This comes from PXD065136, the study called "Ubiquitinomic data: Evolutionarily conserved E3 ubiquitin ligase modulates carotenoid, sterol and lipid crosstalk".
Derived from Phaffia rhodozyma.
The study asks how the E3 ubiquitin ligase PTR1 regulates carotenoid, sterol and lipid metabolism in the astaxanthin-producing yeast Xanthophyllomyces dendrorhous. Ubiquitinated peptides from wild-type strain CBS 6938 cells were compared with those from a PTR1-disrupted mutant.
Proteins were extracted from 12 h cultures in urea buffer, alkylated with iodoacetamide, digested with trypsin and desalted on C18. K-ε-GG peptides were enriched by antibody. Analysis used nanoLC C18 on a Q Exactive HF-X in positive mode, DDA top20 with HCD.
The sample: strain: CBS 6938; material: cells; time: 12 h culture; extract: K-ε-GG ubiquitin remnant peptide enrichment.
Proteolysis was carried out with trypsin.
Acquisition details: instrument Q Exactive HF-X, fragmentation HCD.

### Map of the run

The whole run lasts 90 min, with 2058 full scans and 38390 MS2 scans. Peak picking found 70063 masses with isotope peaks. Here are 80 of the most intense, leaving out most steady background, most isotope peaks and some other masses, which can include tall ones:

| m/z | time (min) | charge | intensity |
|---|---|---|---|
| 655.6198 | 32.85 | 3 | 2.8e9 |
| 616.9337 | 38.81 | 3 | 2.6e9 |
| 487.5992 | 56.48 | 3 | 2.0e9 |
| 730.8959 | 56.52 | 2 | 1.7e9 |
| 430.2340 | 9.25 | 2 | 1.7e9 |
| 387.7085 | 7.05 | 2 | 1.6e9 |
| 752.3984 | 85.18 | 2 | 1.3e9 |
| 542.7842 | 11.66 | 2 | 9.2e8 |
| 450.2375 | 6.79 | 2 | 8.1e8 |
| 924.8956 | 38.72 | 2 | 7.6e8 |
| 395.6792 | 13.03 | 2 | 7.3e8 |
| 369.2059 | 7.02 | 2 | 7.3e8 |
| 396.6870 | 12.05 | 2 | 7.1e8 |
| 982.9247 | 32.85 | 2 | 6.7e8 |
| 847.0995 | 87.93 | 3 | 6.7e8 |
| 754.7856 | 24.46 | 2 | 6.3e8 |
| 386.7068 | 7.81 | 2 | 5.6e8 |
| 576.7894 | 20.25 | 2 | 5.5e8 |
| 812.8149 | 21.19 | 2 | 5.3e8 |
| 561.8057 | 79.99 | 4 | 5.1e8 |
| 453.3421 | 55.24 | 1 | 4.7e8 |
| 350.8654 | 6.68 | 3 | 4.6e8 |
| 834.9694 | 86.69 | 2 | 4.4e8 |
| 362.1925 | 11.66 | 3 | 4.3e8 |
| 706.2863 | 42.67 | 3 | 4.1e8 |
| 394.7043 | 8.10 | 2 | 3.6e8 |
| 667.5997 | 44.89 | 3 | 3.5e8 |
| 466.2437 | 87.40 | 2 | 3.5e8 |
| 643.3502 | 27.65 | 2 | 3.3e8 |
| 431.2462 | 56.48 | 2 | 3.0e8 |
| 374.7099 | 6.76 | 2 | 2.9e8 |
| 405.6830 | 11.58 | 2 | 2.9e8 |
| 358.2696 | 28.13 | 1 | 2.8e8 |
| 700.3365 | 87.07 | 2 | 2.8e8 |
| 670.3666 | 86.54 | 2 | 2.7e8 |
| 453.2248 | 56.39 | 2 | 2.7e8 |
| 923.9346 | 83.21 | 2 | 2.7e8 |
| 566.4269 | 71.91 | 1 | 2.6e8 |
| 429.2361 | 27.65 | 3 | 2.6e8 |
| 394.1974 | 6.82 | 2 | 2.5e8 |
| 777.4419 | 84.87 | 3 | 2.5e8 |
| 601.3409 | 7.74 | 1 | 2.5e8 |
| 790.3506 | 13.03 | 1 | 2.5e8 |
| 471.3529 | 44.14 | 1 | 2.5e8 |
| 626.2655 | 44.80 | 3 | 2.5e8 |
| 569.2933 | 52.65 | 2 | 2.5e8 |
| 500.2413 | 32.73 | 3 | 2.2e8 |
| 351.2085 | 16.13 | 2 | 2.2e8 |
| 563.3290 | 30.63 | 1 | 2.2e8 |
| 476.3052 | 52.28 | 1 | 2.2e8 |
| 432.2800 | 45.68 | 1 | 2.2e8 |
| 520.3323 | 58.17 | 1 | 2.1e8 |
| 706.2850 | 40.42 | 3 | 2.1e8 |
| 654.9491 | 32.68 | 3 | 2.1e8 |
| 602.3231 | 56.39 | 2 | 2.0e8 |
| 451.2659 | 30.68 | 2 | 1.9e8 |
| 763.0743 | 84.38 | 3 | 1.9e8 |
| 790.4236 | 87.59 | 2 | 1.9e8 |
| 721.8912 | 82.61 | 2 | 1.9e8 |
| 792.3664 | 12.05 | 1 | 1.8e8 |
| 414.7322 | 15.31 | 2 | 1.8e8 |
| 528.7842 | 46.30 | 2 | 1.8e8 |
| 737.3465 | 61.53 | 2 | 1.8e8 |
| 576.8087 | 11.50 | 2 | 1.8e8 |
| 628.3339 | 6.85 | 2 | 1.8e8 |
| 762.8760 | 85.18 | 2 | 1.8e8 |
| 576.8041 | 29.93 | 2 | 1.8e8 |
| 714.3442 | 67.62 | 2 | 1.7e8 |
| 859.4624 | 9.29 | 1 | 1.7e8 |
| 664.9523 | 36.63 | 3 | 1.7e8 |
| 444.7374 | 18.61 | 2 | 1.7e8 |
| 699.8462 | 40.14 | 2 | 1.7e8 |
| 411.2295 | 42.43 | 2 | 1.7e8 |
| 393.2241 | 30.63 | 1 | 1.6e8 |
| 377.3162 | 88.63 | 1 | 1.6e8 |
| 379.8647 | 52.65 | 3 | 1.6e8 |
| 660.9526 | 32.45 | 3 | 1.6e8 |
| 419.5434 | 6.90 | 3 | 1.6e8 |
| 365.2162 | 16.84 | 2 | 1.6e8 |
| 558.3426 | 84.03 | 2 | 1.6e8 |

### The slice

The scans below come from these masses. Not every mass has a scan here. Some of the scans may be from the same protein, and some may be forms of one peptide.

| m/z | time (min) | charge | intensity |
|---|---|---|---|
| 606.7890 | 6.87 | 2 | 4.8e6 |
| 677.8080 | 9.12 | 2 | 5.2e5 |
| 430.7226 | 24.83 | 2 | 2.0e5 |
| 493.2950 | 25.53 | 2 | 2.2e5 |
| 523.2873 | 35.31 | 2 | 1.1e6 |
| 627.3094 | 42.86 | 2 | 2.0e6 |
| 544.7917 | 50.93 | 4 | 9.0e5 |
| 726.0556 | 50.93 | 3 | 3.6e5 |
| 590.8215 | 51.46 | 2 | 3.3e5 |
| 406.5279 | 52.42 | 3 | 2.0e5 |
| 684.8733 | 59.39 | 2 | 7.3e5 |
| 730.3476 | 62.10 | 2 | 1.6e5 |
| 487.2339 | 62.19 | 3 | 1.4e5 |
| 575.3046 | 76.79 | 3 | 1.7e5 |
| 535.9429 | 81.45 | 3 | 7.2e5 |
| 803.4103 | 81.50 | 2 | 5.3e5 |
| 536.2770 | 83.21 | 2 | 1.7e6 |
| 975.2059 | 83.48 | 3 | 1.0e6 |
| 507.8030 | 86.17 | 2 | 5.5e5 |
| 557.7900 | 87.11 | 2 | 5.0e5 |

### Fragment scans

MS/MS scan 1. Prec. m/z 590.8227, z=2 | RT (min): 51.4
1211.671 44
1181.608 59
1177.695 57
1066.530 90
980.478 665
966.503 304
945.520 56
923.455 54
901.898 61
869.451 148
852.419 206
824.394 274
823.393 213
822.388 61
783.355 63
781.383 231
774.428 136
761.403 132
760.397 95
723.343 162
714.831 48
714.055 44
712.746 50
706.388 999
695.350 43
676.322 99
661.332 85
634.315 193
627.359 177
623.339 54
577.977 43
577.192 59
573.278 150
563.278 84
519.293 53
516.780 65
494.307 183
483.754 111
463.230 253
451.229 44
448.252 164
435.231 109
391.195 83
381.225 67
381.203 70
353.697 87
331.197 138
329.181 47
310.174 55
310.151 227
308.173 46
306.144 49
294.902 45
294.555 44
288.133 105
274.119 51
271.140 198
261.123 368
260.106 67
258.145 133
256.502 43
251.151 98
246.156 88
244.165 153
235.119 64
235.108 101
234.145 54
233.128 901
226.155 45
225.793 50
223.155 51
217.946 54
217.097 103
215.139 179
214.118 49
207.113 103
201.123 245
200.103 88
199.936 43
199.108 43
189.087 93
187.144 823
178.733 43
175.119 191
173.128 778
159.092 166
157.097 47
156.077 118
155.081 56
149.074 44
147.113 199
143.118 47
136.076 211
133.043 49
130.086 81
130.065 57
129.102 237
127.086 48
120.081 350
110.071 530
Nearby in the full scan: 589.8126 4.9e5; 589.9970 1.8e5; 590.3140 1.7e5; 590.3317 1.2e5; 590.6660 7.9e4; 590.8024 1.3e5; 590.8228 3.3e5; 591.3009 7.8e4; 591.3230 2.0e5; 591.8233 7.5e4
Possible peptides:
- TLPYPDIHPK (confidence 0.99)
Protein: Cation-transporting ATPase (A0A0F7SWM8, Phaffia rhodozyma)
Annotation:
* 706.39 = y6
* 187.14 = a2
* 110.07 = H immonium
* 966.50 = y8
* 463.23 = PDIH internal
* 129.10 = y1-H2O
* 136.08 = Y immonium
* 852.42 = y7-NH3
* 147.11 = y1
* 494.31 = y4
* 215.14 = b2
* 723.34 = PYPDIH internal
* 244.17 = y2
* 869.45 = y7
* 483.75 = y8++
* 435.23 = y7++
* 353.70 = y6++
* 130.09 = y1-NH3
* 381.23 = y3
* 226.16 = y2-H2O
Probable co-eluting peptide: TVGAAFADVSSR (2+, m/z 590.80): y1 175.12, b2 201.12, b3 258.15, b4 329.18, y4 448.25, y5 563.28, y6 634.32, y7 781.38, y9 923.46, y10 980.48

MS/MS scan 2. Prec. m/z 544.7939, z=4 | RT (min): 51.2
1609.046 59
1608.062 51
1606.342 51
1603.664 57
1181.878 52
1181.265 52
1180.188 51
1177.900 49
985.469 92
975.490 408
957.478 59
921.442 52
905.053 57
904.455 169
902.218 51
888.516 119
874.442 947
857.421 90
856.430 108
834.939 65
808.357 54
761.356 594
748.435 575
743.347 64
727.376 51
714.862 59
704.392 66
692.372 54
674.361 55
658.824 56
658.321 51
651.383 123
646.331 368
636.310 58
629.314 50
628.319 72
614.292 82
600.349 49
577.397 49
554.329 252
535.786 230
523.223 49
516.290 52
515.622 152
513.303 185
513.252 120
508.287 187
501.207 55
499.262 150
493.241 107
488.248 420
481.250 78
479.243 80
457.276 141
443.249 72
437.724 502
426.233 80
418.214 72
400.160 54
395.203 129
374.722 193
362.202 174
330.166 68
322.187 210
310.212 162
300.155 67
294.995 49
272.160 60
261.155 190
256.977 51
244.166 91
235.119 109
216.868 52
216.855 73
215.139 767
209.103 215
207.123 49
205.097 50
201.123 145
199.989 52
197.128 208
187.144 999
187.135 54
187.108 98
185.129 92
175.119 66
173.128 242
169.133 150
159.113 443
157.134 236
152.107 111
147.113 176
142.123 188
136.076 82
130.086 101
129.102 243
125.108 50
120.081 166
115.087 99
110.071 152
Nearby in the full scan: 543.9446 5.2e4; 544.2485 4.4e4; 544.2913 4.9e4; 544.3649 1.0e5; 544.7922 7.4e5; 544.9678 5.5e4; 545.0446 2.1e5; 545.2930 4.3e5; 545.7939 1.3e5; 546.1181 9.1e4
Possible peptides:
- SVAHLPSTSSNPHIPPPPVNK (confidence 0.99)
Protein: Uncharacterized protein (A0A0F7SM07, Phaffia rhodozyma)
Annotation:
* 748.44 = y7
* 159.11 = a2
* 554.33 = y5
* 129.10 = y1-H2O
* 322.19 = AHL internal
* 374.72 = y7++
* 261.16 = y2
* 508.29 = b5
* 147.11 = y1
* 110.07 = H immonium
* 457.28 = y4
* 395.20 = b4
* 651.38 = y6
* 130.09 = y1-NH3
* 187.11 = b2
* 834.94 = y16++
* 714.86 = b14++
* 658.82 = b13++ isotope
* 674.36 = b7-H2O
* 692.37 = b7
* 658.32 = b13++

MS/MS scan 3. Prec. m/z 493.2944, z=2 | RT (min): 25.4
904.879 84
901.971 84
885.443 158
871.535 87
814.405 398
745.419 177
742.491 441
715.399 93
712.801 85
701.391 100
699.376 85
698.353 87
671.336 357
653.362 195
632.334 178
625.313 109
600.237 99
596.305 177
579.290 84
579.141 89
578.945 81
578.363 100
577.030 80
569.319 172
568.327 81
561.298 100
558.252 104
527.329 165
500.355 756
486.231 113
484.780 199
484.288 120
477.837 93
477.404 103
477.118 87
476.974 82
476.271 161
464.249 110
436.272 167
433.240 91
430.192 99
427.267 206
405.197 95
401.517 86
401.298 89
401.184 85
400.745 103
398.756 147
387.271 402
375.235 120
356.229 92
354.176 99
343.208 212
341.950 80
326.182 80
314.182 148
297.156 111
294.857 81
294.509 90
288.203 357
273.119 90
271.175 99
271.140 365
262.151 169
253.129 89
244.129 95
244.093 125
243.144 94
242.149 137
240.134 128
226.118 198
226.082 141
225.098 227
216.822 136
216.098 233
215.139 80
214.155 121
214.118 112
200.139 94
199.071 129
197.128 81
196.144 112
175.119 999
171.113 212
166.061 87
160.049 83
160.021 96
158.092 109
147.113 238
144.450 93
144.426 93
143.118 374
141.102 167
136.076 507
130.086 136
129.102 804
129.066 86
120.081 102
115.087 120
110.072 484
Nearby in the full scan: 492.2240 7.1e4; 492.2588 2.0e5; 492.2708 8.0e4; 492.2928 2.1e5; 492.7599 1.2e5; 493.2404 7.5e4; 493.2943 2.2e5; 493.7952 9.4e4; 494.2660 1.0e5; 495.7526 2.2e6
Possible peptides:
- NEK[GG]LVLR (confidence 0.99)
Protein: Vacuolar assembly/sorting proteins VPS39/VAM6/VPS3 (A0A0F7SEY3, Phaffia rhodozyma)
Annotation:
* 175.12 = y1
* 500.36 = y4
* 742.49 = y5
* 387.27 = y3
* 288.20 = y2
* 216.10 = a2
* 427.27 = y6-H2O++
* 484.78 = precursor-NH3++
* 436.27 = y6++
* 226.08 = b2-H2O
* 244.09 = b2
* 484.29 = precursor-H2O++
* 486.23 = b3
* 158.09 = y1-NH3
* 271.18 = y2-NH3
* 871.54 = y6

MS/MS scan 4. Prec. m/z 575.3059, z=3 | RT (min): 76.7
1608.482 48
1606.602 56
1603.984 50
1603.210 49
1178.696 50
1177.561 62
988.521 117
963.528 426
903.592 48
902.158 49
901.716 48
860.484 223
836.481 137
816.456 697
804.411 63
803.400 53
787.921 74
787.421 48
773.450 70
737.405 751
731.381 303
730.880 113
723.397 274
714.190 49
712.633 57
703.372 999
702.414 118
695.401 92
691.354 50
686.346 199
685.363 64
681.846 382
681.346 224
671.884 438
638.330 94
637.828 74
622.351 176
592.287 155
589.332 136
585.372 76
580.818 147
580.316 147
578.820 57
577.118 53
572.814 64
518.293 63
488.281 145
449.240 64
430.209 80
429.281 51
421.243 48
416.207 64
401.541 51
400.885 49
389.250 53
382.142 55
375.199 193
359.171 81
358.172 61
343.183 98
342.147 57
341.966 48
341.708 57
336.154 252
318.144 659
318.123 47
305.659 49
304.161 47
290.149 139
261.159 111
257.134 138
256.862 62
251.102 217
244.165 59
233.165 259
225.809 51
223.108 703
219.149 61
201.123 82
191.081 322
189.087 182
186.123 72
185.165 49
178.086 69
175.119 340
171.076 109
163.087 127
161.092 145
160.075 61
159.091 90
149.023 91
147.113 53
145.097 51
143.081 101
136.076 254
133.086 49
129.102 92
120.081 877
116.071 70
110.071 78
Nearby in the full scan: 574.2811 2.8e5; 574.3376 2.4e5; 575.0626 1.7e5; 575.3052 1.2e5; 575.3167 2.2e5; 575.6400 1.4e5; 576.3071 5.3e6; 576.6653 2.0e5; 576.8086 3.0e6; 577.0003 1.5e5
Possible peptides:
- SYMVVRPSLVGSLC[Carbamidomethyl]R (confidence 0.99)
Protein: Vacuolar assembly/sorting proteins VPS39/VAM6/VPS3 (A0A0F7SEY3, Phaffia rhodozyma)
Annotation:
* 737.41 = y13++
* 223.11 = a2
* 671.88 = y12++
* 175.12 = y1
* 136.08 = Y immonium
* 251.10 = b2
* 622.35 = y11++
* 592.29 = y5
* 988.52 = y9
* 572.81 = y10++
* 382.14 = b3
* 691.35 = y6
* 318.12 = y2-NH3

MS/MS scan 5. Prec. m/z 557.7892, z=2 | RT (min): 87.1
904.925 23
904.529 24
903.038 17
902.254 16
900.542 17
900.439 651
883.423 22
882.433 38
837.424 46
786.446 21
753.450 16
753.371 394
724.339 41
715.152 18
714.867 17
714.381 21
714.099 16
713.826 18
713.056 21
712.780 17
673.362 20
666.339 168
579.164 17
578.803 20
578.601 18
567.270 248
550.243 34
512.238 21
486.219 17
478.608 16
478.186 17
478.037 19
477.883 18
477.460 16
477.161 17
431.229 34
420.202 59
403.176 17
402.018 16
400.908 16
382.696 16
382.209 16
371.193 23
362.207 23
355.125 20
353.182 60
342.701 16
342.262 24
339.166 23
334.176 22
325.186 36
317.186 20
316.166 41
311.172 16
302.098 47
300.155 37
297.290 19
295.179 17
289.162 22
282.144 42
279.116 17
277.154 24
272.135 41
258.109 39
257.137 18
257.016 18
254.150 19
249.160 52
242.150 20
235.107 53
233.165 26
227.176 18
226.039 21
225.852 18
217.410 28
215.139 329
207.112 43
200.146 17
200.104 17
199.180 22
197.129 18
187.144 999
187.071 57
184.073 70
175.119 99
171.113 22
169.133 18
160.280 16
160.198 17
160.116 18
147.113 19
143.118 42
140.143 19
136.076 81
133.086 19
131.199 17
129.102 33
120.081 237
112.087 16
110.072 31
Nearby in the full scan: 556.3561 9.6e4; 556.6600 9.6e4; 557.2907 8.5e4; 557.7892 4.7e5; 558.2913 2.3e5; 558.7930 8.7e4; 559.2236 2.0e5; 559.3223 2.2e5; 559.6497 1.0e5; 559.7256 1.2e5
Possible peptides:
- TLFSVFMNR (confidence 0.99)
Protein: Transcription factor domain, fungi (A0A0F7SY73, Phaffia rhodozyma)
Annotation:
* 187.14 = a2
* 900.44 = y7
* 753.37 = y6
* 215.14 = b2
* 567.27 = y4
* 120.08 = F immonium
* 666.34 = y5
* 175.12 = y1
* 420.20 = y3
* 235.11 = FS internal
* 207.11 = FS-CO internal
* 316.17 = FSV-H2O internal
* 272.14 = y2-NH3
* 882.43 = y7-H2O
* 550.24 = y4-NH3
* 431.23 = b4-H2O
* 362.21 = b3
* 289.16 = y2
* 334.18 = FSV internal
* 197.13 = b2-H2O
* 279.12 = FM internal
* 403.18 = y3-NH3
* 112.09 = R-NH3 immonium

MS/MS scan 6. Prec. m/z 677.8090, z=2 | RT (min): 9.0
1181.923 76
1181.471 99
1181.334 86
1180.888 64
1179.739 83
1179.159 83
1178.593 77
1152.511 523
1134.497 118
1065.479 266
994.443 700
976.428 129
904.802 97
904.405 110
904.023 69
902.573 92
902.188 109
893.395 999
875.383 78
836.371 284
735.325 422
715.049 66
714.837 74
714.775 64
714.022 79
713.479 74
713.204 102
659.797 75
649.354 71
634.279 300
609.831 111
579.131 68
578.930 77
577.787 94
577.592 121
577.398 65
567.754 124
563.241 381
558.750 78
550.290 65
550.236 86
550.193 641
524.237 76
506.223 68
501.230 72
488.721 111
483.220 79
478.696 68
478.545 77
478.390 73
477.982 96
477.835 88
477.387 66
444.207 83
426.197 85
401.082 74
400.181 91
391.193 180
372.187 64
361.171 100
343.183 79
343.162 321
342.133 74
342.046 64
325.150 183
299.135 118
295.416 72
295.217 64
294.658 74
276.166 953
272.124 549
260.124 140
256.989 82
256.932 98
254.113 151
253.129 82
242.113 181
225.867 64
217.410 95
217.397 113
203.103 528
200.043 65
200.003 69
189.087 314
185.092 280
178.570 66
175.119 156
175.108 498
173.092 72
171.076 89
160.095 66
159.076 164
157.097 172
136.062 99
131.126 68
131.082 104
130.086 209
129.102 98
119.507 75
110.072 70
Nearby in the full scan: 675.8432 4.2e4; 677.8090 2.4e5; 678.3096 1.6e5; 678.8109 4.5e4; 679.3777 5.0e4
Possible peptides:
- TTSATGTTAGDDTR (confidence 0.99)
Protein: Ethanolamine-P-transferase GPI11/PIG-F, involved in glycosylphosphatidylinositol anchor biosynthesis (A0A0F7SK22, Phaffia rhodozyma)
Annotation:
* 893.40 = y9
* 276.17 = y2
* 994.44 = y10
* 272.12 = b3-H2O
* 203.10 = b2
* 1152.51 = y12
* 175.11 = a2
* 735.33 = y7
* 563.24 = y5
* 343.16 = b4-H2O
* 189.09 = TS internal
* 634.28 = y6
* 836.37 = y8
* 185.09 = b2-H2O
* 1065.48 = y11
* 242.11 = TSA-H2O internal
* 391.19 = y3
* 159.08 = SA internal
* 175.12 = y1
* 260.12 = TSA internal
* 976.43 = y10-H2O
* 567.75 = y12-H2O++
* 1134.50 = y12-H2O
* 488.72 = y10-H2O++
* 131.08 = SA-CO internal
* 361.17 = b4
* 171.08 = TS-H2O internal
* 444.21 = b5-H2O
* 875.38 = y9-H2O
* 524.24 = y11-H2O++
* 173.09 = AT internal
* 501.23 = b6-H2O
* 506.22 = y4

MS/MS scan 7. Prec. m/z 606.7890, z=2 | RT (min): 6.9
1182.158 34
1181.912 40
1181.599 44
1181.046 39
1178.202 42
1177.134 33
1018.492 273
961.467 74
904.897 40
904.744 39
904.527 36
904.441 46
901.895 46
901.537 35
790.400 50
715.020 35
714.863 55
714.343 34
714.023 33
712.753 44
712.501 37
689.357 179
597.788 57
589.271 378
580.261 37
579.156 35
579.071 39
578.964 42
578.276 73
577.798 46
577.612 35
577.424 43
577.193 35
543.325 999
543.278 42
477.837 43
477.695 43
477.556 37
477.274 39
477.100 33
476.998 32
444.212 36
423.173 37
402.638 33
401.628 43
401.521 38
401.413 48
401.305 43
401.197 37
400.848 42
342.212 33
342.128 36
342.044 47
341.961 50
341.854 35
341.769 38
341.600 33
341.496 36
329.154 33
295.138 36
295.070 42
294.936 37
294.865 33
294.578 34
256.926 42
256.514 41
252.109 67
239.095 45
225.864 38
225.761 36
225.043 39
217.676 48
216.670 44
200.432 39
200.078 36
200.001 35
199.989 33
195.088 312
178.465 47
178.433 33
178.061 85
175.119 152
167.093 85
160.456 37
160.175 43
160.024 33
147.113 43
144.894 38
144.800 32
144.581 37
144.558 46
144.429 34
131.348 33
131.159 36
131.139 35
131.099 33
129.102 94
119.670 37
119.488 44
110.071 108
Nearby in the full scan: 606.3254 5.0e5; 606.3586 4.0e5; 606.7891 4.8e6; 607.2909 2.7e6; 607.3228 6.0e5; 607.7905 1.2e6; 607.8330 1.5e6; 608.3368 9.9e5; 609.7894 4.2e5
Possible peptides:
- GHGGNTPSTQTR (confidence 0.99)
Protein: mRNA export protein (Contains WD40 repeats) (A0A0F7SKA8, Phaffia rhodozyma)
Annotation:
* 195.09 = b2
* 1018.49 = y10
* 689.36 = y6
* 175.12 = y1
* 110.07 = H immonium
* 167.09 = a2
* 961.47 = y9
* 578.28 = y11++
* 252.11 = b3
* 597.79 = precursor-H2O++
* 790.40 = y7
* 904.44 = y8
* 423.17 = b5
* 444.21 = y8-NH3++

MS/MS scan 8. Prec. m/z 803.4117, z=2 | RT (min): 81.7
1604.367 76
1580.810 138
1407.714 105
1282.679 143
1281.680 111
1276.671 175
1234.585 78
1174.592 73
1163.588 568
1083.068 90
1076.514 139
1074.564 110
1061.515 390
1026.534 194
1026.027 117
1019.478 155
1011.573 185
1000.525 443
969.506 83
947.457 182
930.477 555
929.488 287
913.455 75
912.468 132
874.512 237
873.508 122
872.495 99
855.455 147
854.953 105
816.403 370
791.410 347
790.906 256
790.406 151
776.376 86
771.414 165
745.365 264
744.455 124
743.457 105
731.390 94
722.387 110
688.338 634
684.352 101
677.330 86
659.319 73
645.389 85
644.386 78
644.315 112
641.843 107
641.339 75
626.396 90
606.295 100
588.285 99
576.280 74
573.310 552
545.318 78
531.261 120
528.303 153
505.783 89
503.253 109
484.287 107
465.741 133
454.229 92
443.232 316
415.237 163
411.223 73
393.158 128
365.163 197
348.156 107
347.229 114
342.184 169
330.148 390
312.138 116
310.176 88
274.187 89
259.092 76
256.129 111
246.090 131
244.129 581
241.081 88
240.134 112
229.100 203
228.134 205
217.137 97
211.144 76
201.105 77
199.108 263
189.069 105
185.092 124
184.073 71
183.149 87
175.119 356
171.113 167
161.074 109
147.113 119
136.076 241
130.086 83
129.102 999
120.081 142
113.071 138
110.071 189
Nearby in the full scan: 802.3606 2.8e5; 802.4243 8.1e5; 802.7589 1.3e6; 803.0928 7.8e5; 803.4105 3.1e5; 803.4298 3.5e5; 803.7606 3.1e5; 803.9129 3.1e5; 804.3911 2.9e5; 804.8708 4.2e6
Possible peptides:
- TPMLYALATC[Carbamidomethyl]HSLK (confidence 0.99)
Protein: Cation-transporting ATPase (A0A0F7SWM8, Phaffia rhodozyma)
Annotation:
* 129.10 = y1-H2O
* 1163.59 = y10
* 1000.53 = y9
* 330.15 = b3
* 816.40 = y7
* 443.23 = b4
* 929.49 = y8
* 745.37 = y6
* 199.11 = b2
* 136.08 = Y immonium
* 110.07 = H immonium
* 1276.67 = y11
* 342.18 = PML internal
* 171.11 = a2
* 415.24 = a4
* 912.47 = y8-NH3
* 147.11 = y1
* 312.14 = b3-H2O
* 347.23 = y3
* 644.32 = y5
* 484.29 = y4
* 1407.71 = y12
* 606.30 = b5
* 588.29 = b5-H2O
* 677.33 = b6
* 130.09 = y1-NH3
* 576.28 = PMLYA internal
* 659.32 = b6-H2O
Probable co-eluting peptide: SGVINLDKPSNPSSHEVVAWLR (3+, m/z 802.43): y1 175.12, b3 244.13, y4 545.32, y5 644.39, y6 743.46, y7 872.50

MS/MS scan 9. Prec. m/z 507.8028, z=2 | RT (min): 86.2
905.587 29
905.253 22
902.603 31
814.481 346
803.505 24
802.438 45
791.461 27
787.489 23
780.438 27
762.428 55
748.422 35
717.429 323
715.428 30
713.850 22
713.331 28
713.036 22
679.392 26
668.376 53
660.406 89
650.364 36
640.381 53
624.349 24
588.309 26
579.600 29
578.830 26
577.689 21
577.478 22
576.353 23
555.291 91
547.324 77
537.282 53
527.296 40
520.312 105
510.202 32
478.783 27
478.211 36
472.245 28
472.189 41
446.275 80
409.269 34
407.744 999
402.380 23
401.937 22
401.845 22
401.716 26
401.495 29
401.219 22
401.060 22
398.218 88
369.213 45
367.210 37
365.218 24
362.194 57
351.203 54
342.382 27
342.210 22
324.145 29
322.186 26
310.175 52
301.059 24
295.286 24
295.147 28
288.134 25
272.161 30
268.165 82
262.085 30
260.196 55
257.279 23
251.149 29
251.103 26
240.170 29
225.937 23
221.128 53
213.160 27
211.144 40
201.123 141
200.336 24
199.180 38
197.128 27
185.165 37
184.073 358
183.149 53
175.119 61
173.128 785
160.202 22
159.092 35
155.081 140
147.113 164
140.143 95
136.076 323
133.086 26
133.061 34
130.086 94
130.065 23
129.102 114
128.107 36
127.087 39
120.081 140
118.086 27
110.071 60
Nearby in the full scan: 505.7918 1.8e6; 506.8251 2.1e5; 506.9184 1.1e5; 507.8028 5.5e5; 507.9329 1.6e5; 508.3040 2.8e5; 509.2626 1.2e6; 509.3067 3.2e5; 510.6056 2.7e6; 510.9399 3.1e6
Possible peptides:
- SIPGLTWLK (confidence 0.99)
Protein: Cation-transporting ATPase (A0A0F7SWM8, Phaffia rhodozyma)
Annotation:
* 407.74 = y7++
* 173.13 = a2
* 814.48 = y7
* 717.43 = y6
* 147.11 = y1
* 201.12 = b2
* 155.08 = PG internal
* 129.10 = y1-H2O
* 130.09 = y1-NH3
* 555.29 = PGLTW internal
* 660.41 = y5
* 268.17 = IPG internal
* 446.28 = y3
* 547.32 = y4
* 260.20 = y2
* 668.38 = PGLTWL internal
* 183.15 = IP-CO internal
* 369.21 = PGLT internal
* 211.14 = IP internal
* 127.09 = PG-CO internal
* 159.09 = W immonium
* 272.16 = GLT internal
* 288.13 = TW internal
* 401.22 = LTW internal

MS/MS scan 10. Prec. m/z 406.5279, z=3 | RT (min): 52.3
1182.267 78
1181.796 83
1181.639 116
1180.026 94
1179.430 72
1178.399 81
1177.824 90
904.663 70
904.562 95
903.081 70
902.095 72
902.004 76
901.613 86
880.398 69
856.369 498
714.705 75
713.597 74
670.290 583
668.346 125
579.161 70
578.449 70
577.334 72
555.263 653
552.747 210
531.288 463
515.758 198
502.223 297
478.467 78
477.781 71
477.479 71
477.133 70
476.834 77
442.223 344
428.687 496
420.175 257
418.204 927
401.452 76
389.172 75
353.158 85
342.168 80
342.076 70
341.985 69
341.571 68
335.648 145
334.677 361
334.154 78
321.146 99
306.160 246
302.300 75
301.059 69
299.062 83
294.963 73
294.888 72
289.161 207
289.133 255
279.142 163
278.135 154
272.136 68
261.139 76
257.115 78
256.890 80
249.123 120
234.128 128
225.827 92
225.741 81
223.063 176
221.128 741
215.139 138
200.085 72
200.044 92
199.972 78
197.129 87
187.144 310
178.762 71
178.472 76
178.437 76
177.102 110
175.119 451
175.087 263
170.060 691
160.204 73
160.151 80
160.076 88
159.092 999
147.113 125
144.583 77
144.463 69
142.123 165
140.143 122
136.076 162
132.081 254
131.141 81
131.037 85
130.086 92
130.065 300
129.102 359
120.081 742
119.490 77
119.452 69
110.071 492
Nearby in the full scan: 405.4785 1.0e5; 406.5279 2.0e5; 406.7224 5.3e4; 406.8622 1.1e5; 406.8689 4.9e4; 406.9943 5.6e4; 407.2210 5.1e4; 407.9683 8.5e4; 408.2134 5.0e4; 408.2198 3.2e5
Possible peptides:
- ITFWDHENR (confidence 0.99)
Protein: mRNA export protein (Contains WD40 repeats) (A0A0F7SKA8, Phaffia rhodozyma)
Annotation:
* 159.09 = W immonium
* 418.20 = y3
* 120.08 = F immonium
* 221.13 = TF-CO internal
* 555.26 = y4
* 670.29 = y5
* 856.37 = y6
* 428.69 = y6++
* 110.07 = H immonium
* 175.12 = y1
* 187.14 = a2
* 502.22 = y7++
* 420.18 = y6-NH3++
* 306.16 = FW-CO internal
* 552.75 = y8++
* 289.16 = y2
* 278.14 = y4++
* 335.65 = y5++
* 215.14 = b2
* 249.12 = TF internal
* 197.13 = b2-H2O
* 334.15 = FW internal
* 272.14 = y2-NH3

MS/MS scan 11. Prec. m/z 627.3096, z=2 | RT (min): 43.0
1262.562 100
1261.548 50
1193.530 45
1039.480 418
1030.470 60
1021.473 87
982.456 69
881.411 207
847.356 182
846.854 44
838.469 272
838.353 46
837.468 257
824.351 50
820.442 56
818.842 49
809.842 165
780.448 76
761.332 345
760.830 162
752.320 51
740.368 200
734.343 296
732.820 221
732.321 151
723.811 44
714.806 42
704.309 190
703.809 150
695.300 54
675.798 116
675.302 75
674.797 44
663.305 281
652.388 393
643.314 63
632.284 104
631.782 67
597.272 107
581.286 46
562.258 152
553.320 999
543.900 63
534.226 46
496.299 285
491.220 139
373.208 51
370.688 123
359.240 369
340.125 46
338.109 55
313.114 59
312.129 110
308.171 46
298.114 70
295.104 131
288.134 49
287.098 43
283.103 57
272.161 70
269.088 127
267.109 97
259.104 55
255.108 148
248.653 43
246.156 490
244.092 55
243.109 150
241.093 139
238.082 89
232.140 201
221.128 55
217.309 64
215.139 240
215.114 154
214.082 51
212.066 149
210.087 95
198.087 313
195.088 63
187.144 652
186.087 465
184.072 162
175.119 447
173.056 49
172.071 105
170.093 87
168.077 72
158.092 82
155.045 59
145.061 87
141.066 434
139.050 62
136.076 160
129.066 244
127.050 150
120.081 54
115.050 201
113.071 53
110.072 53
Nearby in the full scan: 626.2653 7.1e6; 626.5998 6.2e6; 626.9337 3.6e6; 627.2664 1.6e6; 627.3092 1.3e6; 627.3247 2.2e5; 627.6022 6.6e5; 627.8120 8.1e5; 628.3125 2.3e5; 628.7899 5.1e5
Possible peptides:
- TLGTFATAGSDGR (confidence 0.99)
Protein: mRNA export protein (Contains WD40 repeats) (A0A0F7SKA8, Phaffia rhodozyma)
Annotation:
* 187.14 = a2
* 175.12 = y1
* 1039.48 = y11
* 734.34 = y8
* 663.31 = y7
* 215.14 = b2
* 881.41 = y9
* 232.14 = y2
* 215.11 = y2-NH3
* 562.26 = y6
* 491.22 = y5
* 1021.47 = y11-H2O
* 158.09 = y1-NH3
* 272.16 = b3
* 982.46 = y10
* 120.08 = F immonium
* 373.21 = b4

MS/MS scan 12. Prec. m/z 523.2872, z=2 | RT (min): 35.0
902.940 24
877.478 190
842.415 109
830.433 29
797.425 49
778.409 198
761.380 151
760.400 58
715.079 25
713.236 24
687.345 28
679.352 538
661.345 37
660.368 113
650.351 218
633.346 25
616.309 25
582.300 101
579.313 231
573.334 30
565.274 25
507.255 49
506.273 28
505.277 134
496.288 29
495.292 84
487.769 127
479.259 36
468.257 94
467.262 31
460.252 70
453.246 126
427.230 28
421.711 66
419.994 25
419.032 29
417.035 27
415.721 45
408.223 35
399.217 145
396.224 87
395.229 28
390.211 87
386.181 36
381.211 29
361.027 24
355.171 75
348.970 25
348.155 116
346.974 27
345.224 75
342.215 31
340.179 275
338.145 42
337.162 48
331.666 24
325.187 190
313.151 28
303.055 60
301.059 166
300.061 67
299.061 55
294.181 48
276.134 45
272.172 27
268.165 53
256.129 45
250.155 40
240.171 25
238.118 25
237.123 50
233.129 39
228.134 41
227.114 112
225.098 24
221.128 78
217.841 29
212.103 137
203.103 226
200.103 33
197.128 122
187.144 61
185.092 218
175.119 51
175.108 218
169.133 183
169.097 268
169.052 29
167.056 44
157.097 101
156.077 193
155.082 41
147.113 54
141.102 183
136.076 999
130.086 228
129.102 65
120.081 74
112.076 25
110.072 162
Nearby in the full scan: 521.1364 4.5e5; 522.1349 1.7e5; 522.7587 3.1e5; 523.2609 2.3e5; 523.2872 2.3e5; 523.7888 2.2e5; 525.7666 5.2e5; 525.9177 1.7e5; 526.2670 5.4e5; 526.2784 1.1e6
Possible peptides: unassigned

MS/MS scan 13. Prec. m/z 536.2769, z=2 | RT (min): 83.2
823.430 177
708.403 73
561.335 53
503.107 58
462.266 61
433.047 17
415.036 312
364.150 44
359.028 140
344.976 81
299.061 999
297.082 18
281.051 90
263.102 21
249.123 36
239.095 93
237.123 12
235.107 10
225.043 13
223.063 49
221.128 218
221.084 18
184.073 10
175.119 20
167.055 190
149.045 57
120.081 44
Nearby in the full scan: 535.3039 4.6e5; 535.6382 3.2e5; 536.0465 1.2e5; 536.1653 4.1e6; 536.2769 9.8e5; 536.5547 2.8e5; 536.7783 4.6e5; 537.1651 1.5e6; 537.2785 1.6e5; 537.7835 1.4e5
Possible peptides:
- TFDFVSSLR (confidence 0.99)
Protein: Cation-transporting ATPase (A0A0F7SWM8, Phaffia rhodozyma)
Annotation:
* 221.13 = a2
* 823.43 = y7
* 708.40 = y6
* 462.27 = y4
* 561.34 = y5
* 364.15 = b3
* 120.08 = F immonium
* 249.12 = b2
* 175.12 = y1

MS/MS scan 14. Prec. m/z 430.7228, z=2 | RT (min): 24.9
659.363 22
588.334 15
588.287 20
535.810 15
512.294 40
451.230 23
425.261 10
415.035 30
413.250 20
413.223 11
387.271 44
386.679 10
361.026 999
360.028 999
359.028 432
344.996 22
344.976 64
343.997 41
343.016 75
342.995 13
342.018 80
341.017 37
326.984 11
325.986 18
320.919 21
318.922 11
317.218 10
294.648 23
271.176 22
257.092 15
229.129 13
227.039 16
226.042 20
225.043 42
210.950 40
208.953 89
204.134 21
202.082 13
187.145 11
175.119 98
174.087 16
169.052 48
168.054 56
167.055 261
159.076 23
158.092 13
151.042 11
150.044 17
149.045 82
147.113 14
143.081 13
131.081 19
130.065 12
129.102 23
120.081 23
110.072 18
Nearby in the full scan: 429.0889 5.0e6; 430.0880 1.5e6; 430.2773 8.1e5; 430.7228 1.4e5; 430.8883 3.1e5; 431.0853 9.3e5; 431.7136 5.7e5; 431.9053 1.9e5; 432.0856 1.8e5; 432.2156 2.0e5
Possible peptides:
- NSFSLHR (confidence 0.90)
Protein: Cation-transporting ATPase (A0A0F7SWM8, Phaffia rhodozyma)
Annotation:
* 175.12 = y1
* 512.29 = y4
* 120.08 = F immonium
* 659.36 = y5
* 110.07 = H immonium
* 174.09 = a2
* 158.09 = y1-NH3
* 202.08 = b2
* 425.26 = y3

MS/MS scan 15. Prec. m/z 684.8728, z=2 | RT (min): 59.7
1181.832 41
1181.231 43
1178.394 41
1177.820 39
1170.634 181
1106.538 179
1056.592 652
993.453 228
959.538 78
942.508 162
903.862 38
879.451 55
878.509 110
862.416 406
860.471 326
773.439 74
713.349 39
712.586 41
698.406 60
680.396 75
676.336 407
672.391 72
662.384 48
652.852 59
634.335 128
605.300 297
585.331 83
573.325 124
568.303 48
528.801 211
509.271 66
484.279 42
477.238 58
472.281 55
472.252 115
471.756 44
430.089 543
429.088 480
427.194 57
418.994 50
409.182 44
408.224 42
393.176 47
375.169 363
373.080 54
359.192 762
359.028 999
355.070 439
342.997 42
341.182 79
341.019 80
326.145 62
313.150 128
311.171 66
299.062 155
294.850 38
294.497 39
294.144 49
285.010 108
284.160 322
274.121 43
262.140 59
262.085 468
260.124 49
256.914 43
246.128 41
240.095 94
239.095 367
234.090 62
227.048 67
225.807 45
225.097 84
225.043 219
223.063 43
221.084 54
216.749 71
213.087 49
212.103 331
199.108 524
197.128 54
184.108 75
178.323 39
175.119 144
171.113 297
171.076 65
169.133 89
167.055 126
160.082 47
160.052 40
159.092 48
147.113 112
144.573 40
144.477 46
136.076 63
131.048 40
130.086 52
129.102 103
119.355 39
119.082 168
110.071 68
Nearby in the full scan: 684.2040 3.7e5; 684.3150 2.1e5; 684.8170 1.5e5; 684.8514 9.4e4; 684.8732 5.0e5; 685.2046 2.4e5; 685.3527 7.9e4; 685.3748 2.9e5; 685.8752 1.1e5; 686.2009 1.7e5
Possible peptides:
- TPNPVSTVTLPDK (confidence 0.99)
Protein: mRNA export protein (Contains WD40 repeats) (A0A0F7SKA8, Phaffia rhodozyma)
Annotation:
* 359.19 = y3
* 1056.59 = y10
* 199.11 = b2
* 860.47 = y8
* 284.16 = PVS internal
* 171.11 = a2
* 528.80 = y10++
* 1170.63 = y11
* 942.51 = y9-NH3
* 313.15 = b3
* 573.33 = y5
* 147.11 = y1
* 129.10 = y1-H2O
* 341.18 = y3-H2O
* 959.54 = y9
* 773.44 = y7
* 672.39 = y6
* 311.17 = NPV internal
* 509.27 = b5
* 262.14 = y2
* 472.28 = y4
* 879.45 = b9-H2O
* 130.09 = y1-NH3
* 393.18 = b4-NH3
* 471.76 = y9-NH3++
* 408.22 = PNPV internal
* 484.28 = PVSTV internal
Probable co-eluting peptide: TC[Carbamidomethyl]LMWAGANSTR (2+, m/z 684.31): y1 175.12, b2 262.09, b3 375.17, y4 477.24, y6 605.30, y7 676.34, y8 862.42, y9 993.45, y10 1106.54

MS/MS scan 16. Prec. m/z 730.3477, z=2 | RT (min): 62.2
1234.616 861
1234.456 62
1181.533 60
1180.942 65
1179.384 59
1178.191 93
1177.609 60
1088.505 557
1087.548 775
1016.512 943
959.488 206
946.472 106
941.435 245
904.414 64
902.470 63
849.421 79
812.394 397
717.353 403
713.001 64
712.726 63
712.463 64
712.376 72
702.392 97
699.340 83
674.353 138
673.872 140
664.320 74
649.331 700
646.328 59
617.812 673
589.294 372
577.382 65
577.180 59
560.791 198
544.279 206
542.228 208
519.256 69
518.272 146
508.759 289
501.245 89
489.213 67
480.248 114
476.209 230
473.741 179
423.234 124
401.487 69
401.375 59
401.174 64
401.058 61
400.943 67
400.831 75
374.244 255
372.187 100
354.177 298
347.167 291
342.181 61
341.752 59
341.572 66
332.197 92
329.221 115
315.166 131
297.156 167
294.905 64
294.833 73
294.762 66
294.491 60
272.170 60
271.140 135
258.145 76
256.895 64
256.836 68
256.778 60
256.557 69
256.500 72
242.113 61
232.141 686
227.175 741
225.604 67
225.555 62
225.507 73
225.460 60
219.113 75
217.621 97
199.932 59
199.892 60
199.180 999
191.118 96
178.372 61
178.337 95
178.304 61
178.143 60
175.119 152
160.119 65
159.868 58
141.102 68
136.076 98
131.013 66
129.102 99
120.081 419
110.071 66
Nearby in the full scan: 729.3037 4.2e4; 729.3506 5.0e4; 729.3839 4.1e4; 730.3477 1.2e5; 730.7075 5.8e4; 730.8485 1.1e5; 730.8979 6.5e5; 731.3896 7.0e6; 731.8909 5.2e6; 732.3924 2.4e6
Possible peptides:
- EK[GG]FEYPEFTR (confidence 0.99)
Protein: Uncharacterized protein (A0A0F7SKL9, Phaffia rhodozyma)
Annotation:
* 649.33 = y5
* 1088.51 = y8
* 120.08 = F immonium
* 812.39 = y6
* 354.18 = b2-H2O
* 941.44 = y7
* 175.12 = y1
* 423.23 = y3
* 372.19 = b2
* 136.08 = Y immonium
* 501.25 = b3-H2O
* 519.26 = b3

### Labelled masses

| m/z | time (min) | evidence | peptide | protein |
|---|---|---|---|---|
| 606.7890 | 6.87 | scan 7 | GHGGNTPSTQTR | mRNA export protein (Contains WD40 repeats) (A0A0F7SKA8) |
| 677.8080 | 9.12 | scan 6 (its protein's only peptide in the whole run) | TTSATGTTAGDDTR | Ethanolamine-P-transferase GPI11/PIG-F, involved in glycosylphosphatidylinositol anchor biosynthesis (A0A0F7SK22) (rests on one peptide) |
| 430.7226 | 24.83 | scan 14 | NSFSLHR | Cation-transporting ATPase (A0A0F7SWM8) |
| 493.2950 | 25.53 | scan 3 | NEK[GG]LVLR | Vacuolar assembly/sorting proteins VPS39/VAM6/VPS3 (A0A0F7SEY3) |
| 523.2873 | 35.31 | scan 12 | unknown | - |
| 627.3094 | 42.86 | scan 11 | TLGTFATAGSDGR | mRNA export protein (Contains WD40 repeats) (A0A0F7SKA8) |
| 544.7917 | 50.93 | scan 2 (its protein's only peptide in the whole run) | SVAHLPSTSSNPHIPPPPVNK | Uncharacterized protein (A0A0F7SM07) (rests on one peptide) |
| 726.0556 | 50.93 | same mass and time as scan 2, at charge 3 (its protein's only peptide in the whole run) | SVAHLPSTSSNPHIPPPPVNK | Uncharacterized protein (A0A0F7SM07) (rests on one peptide) |
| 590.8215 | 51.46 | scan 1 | TLPYPDIHPK | Cation-transporting ATPase (A0A0F7SWM8) |
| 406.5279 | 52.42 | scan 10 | ITFWDHENR | mRNA export protein (Contains WD40 repeats) (A0A0F7SKA8) |
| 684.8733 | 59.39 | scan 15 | TPNPVSTVTLPDK | mRNA export protein (Contains WD40 repeats) (A0A0F7SKA8) |
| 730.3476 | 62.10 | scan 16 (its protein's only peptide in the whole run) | EK[GG]FEYPEFTR | Uncharacterized protein (A0A0F7SKL9) (rests on one peptide) |
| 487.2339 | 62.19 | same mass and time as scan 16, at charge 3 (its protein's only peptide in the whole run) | EK[GG]FEYPEFTR | Uncharacterized protein (A0A0F7SKL9) (rests on one peptide) |
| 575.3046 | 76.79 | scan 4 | SYMVVRPSLVGSLC[Carbamidomethyl]R | Vacuolar assembly/sorting proteins VPS39/VAM6/VPS3 (A0A0F7SEY3) |
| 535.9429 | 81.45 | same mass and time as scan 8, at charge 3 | TPMLYALATC[Carbamidomethyl]HSLK | Cation-transporting ATPase (A0A0F7SWM8) |
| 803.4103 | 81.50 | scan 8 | TPMLYALATC[Carbamidomethyl]HSLK | Cation-transporting ATPase (A0A0F7SWM8) |
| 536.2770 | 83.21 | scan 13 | TFDFVSSLR | Cation-transporting ATPase (A0A0F7SWM8) |
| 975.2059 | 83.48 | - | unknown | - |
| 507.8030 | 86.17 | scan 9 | SIPGLTWLK | Cation-transporting ATPase (A0A0F7SWM8) |
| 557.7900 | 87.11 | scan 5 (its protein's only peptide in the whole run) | TLFSVFMNR | Transcription factor domain, fungi (A0A0F7SY73) (rests on one peptide) |

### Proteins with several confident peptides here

- Scans 1, 8, 9, 13 and 14: 5 peptides of Cation-transporting ATPase (A0A0F7SWM8, Phaffia rhodozyma). These scans cover residues 88-94, 893-906, 1000-1008, 1067-1075 and 1361-1370 of its 1554 residues.
- Scans 3 and 4: 2 peptides of Vacuolar assembly/sorting proteins VPS39/VAM6/VPS3 (A0A0F7SEY3, Phaffia rhodozyma). These scans cover residues 691-705 and 1011-1017 of its 1089 residues.
- Scans 7, 10, 11 and 15: 4 peptides of mRNA export protein (Contains WD40 repeats) (A0A0F7SKA8, Phaffia rhodozyma). These scans cover residues 141-153, 261-282 and 332-343 of its 361 residues.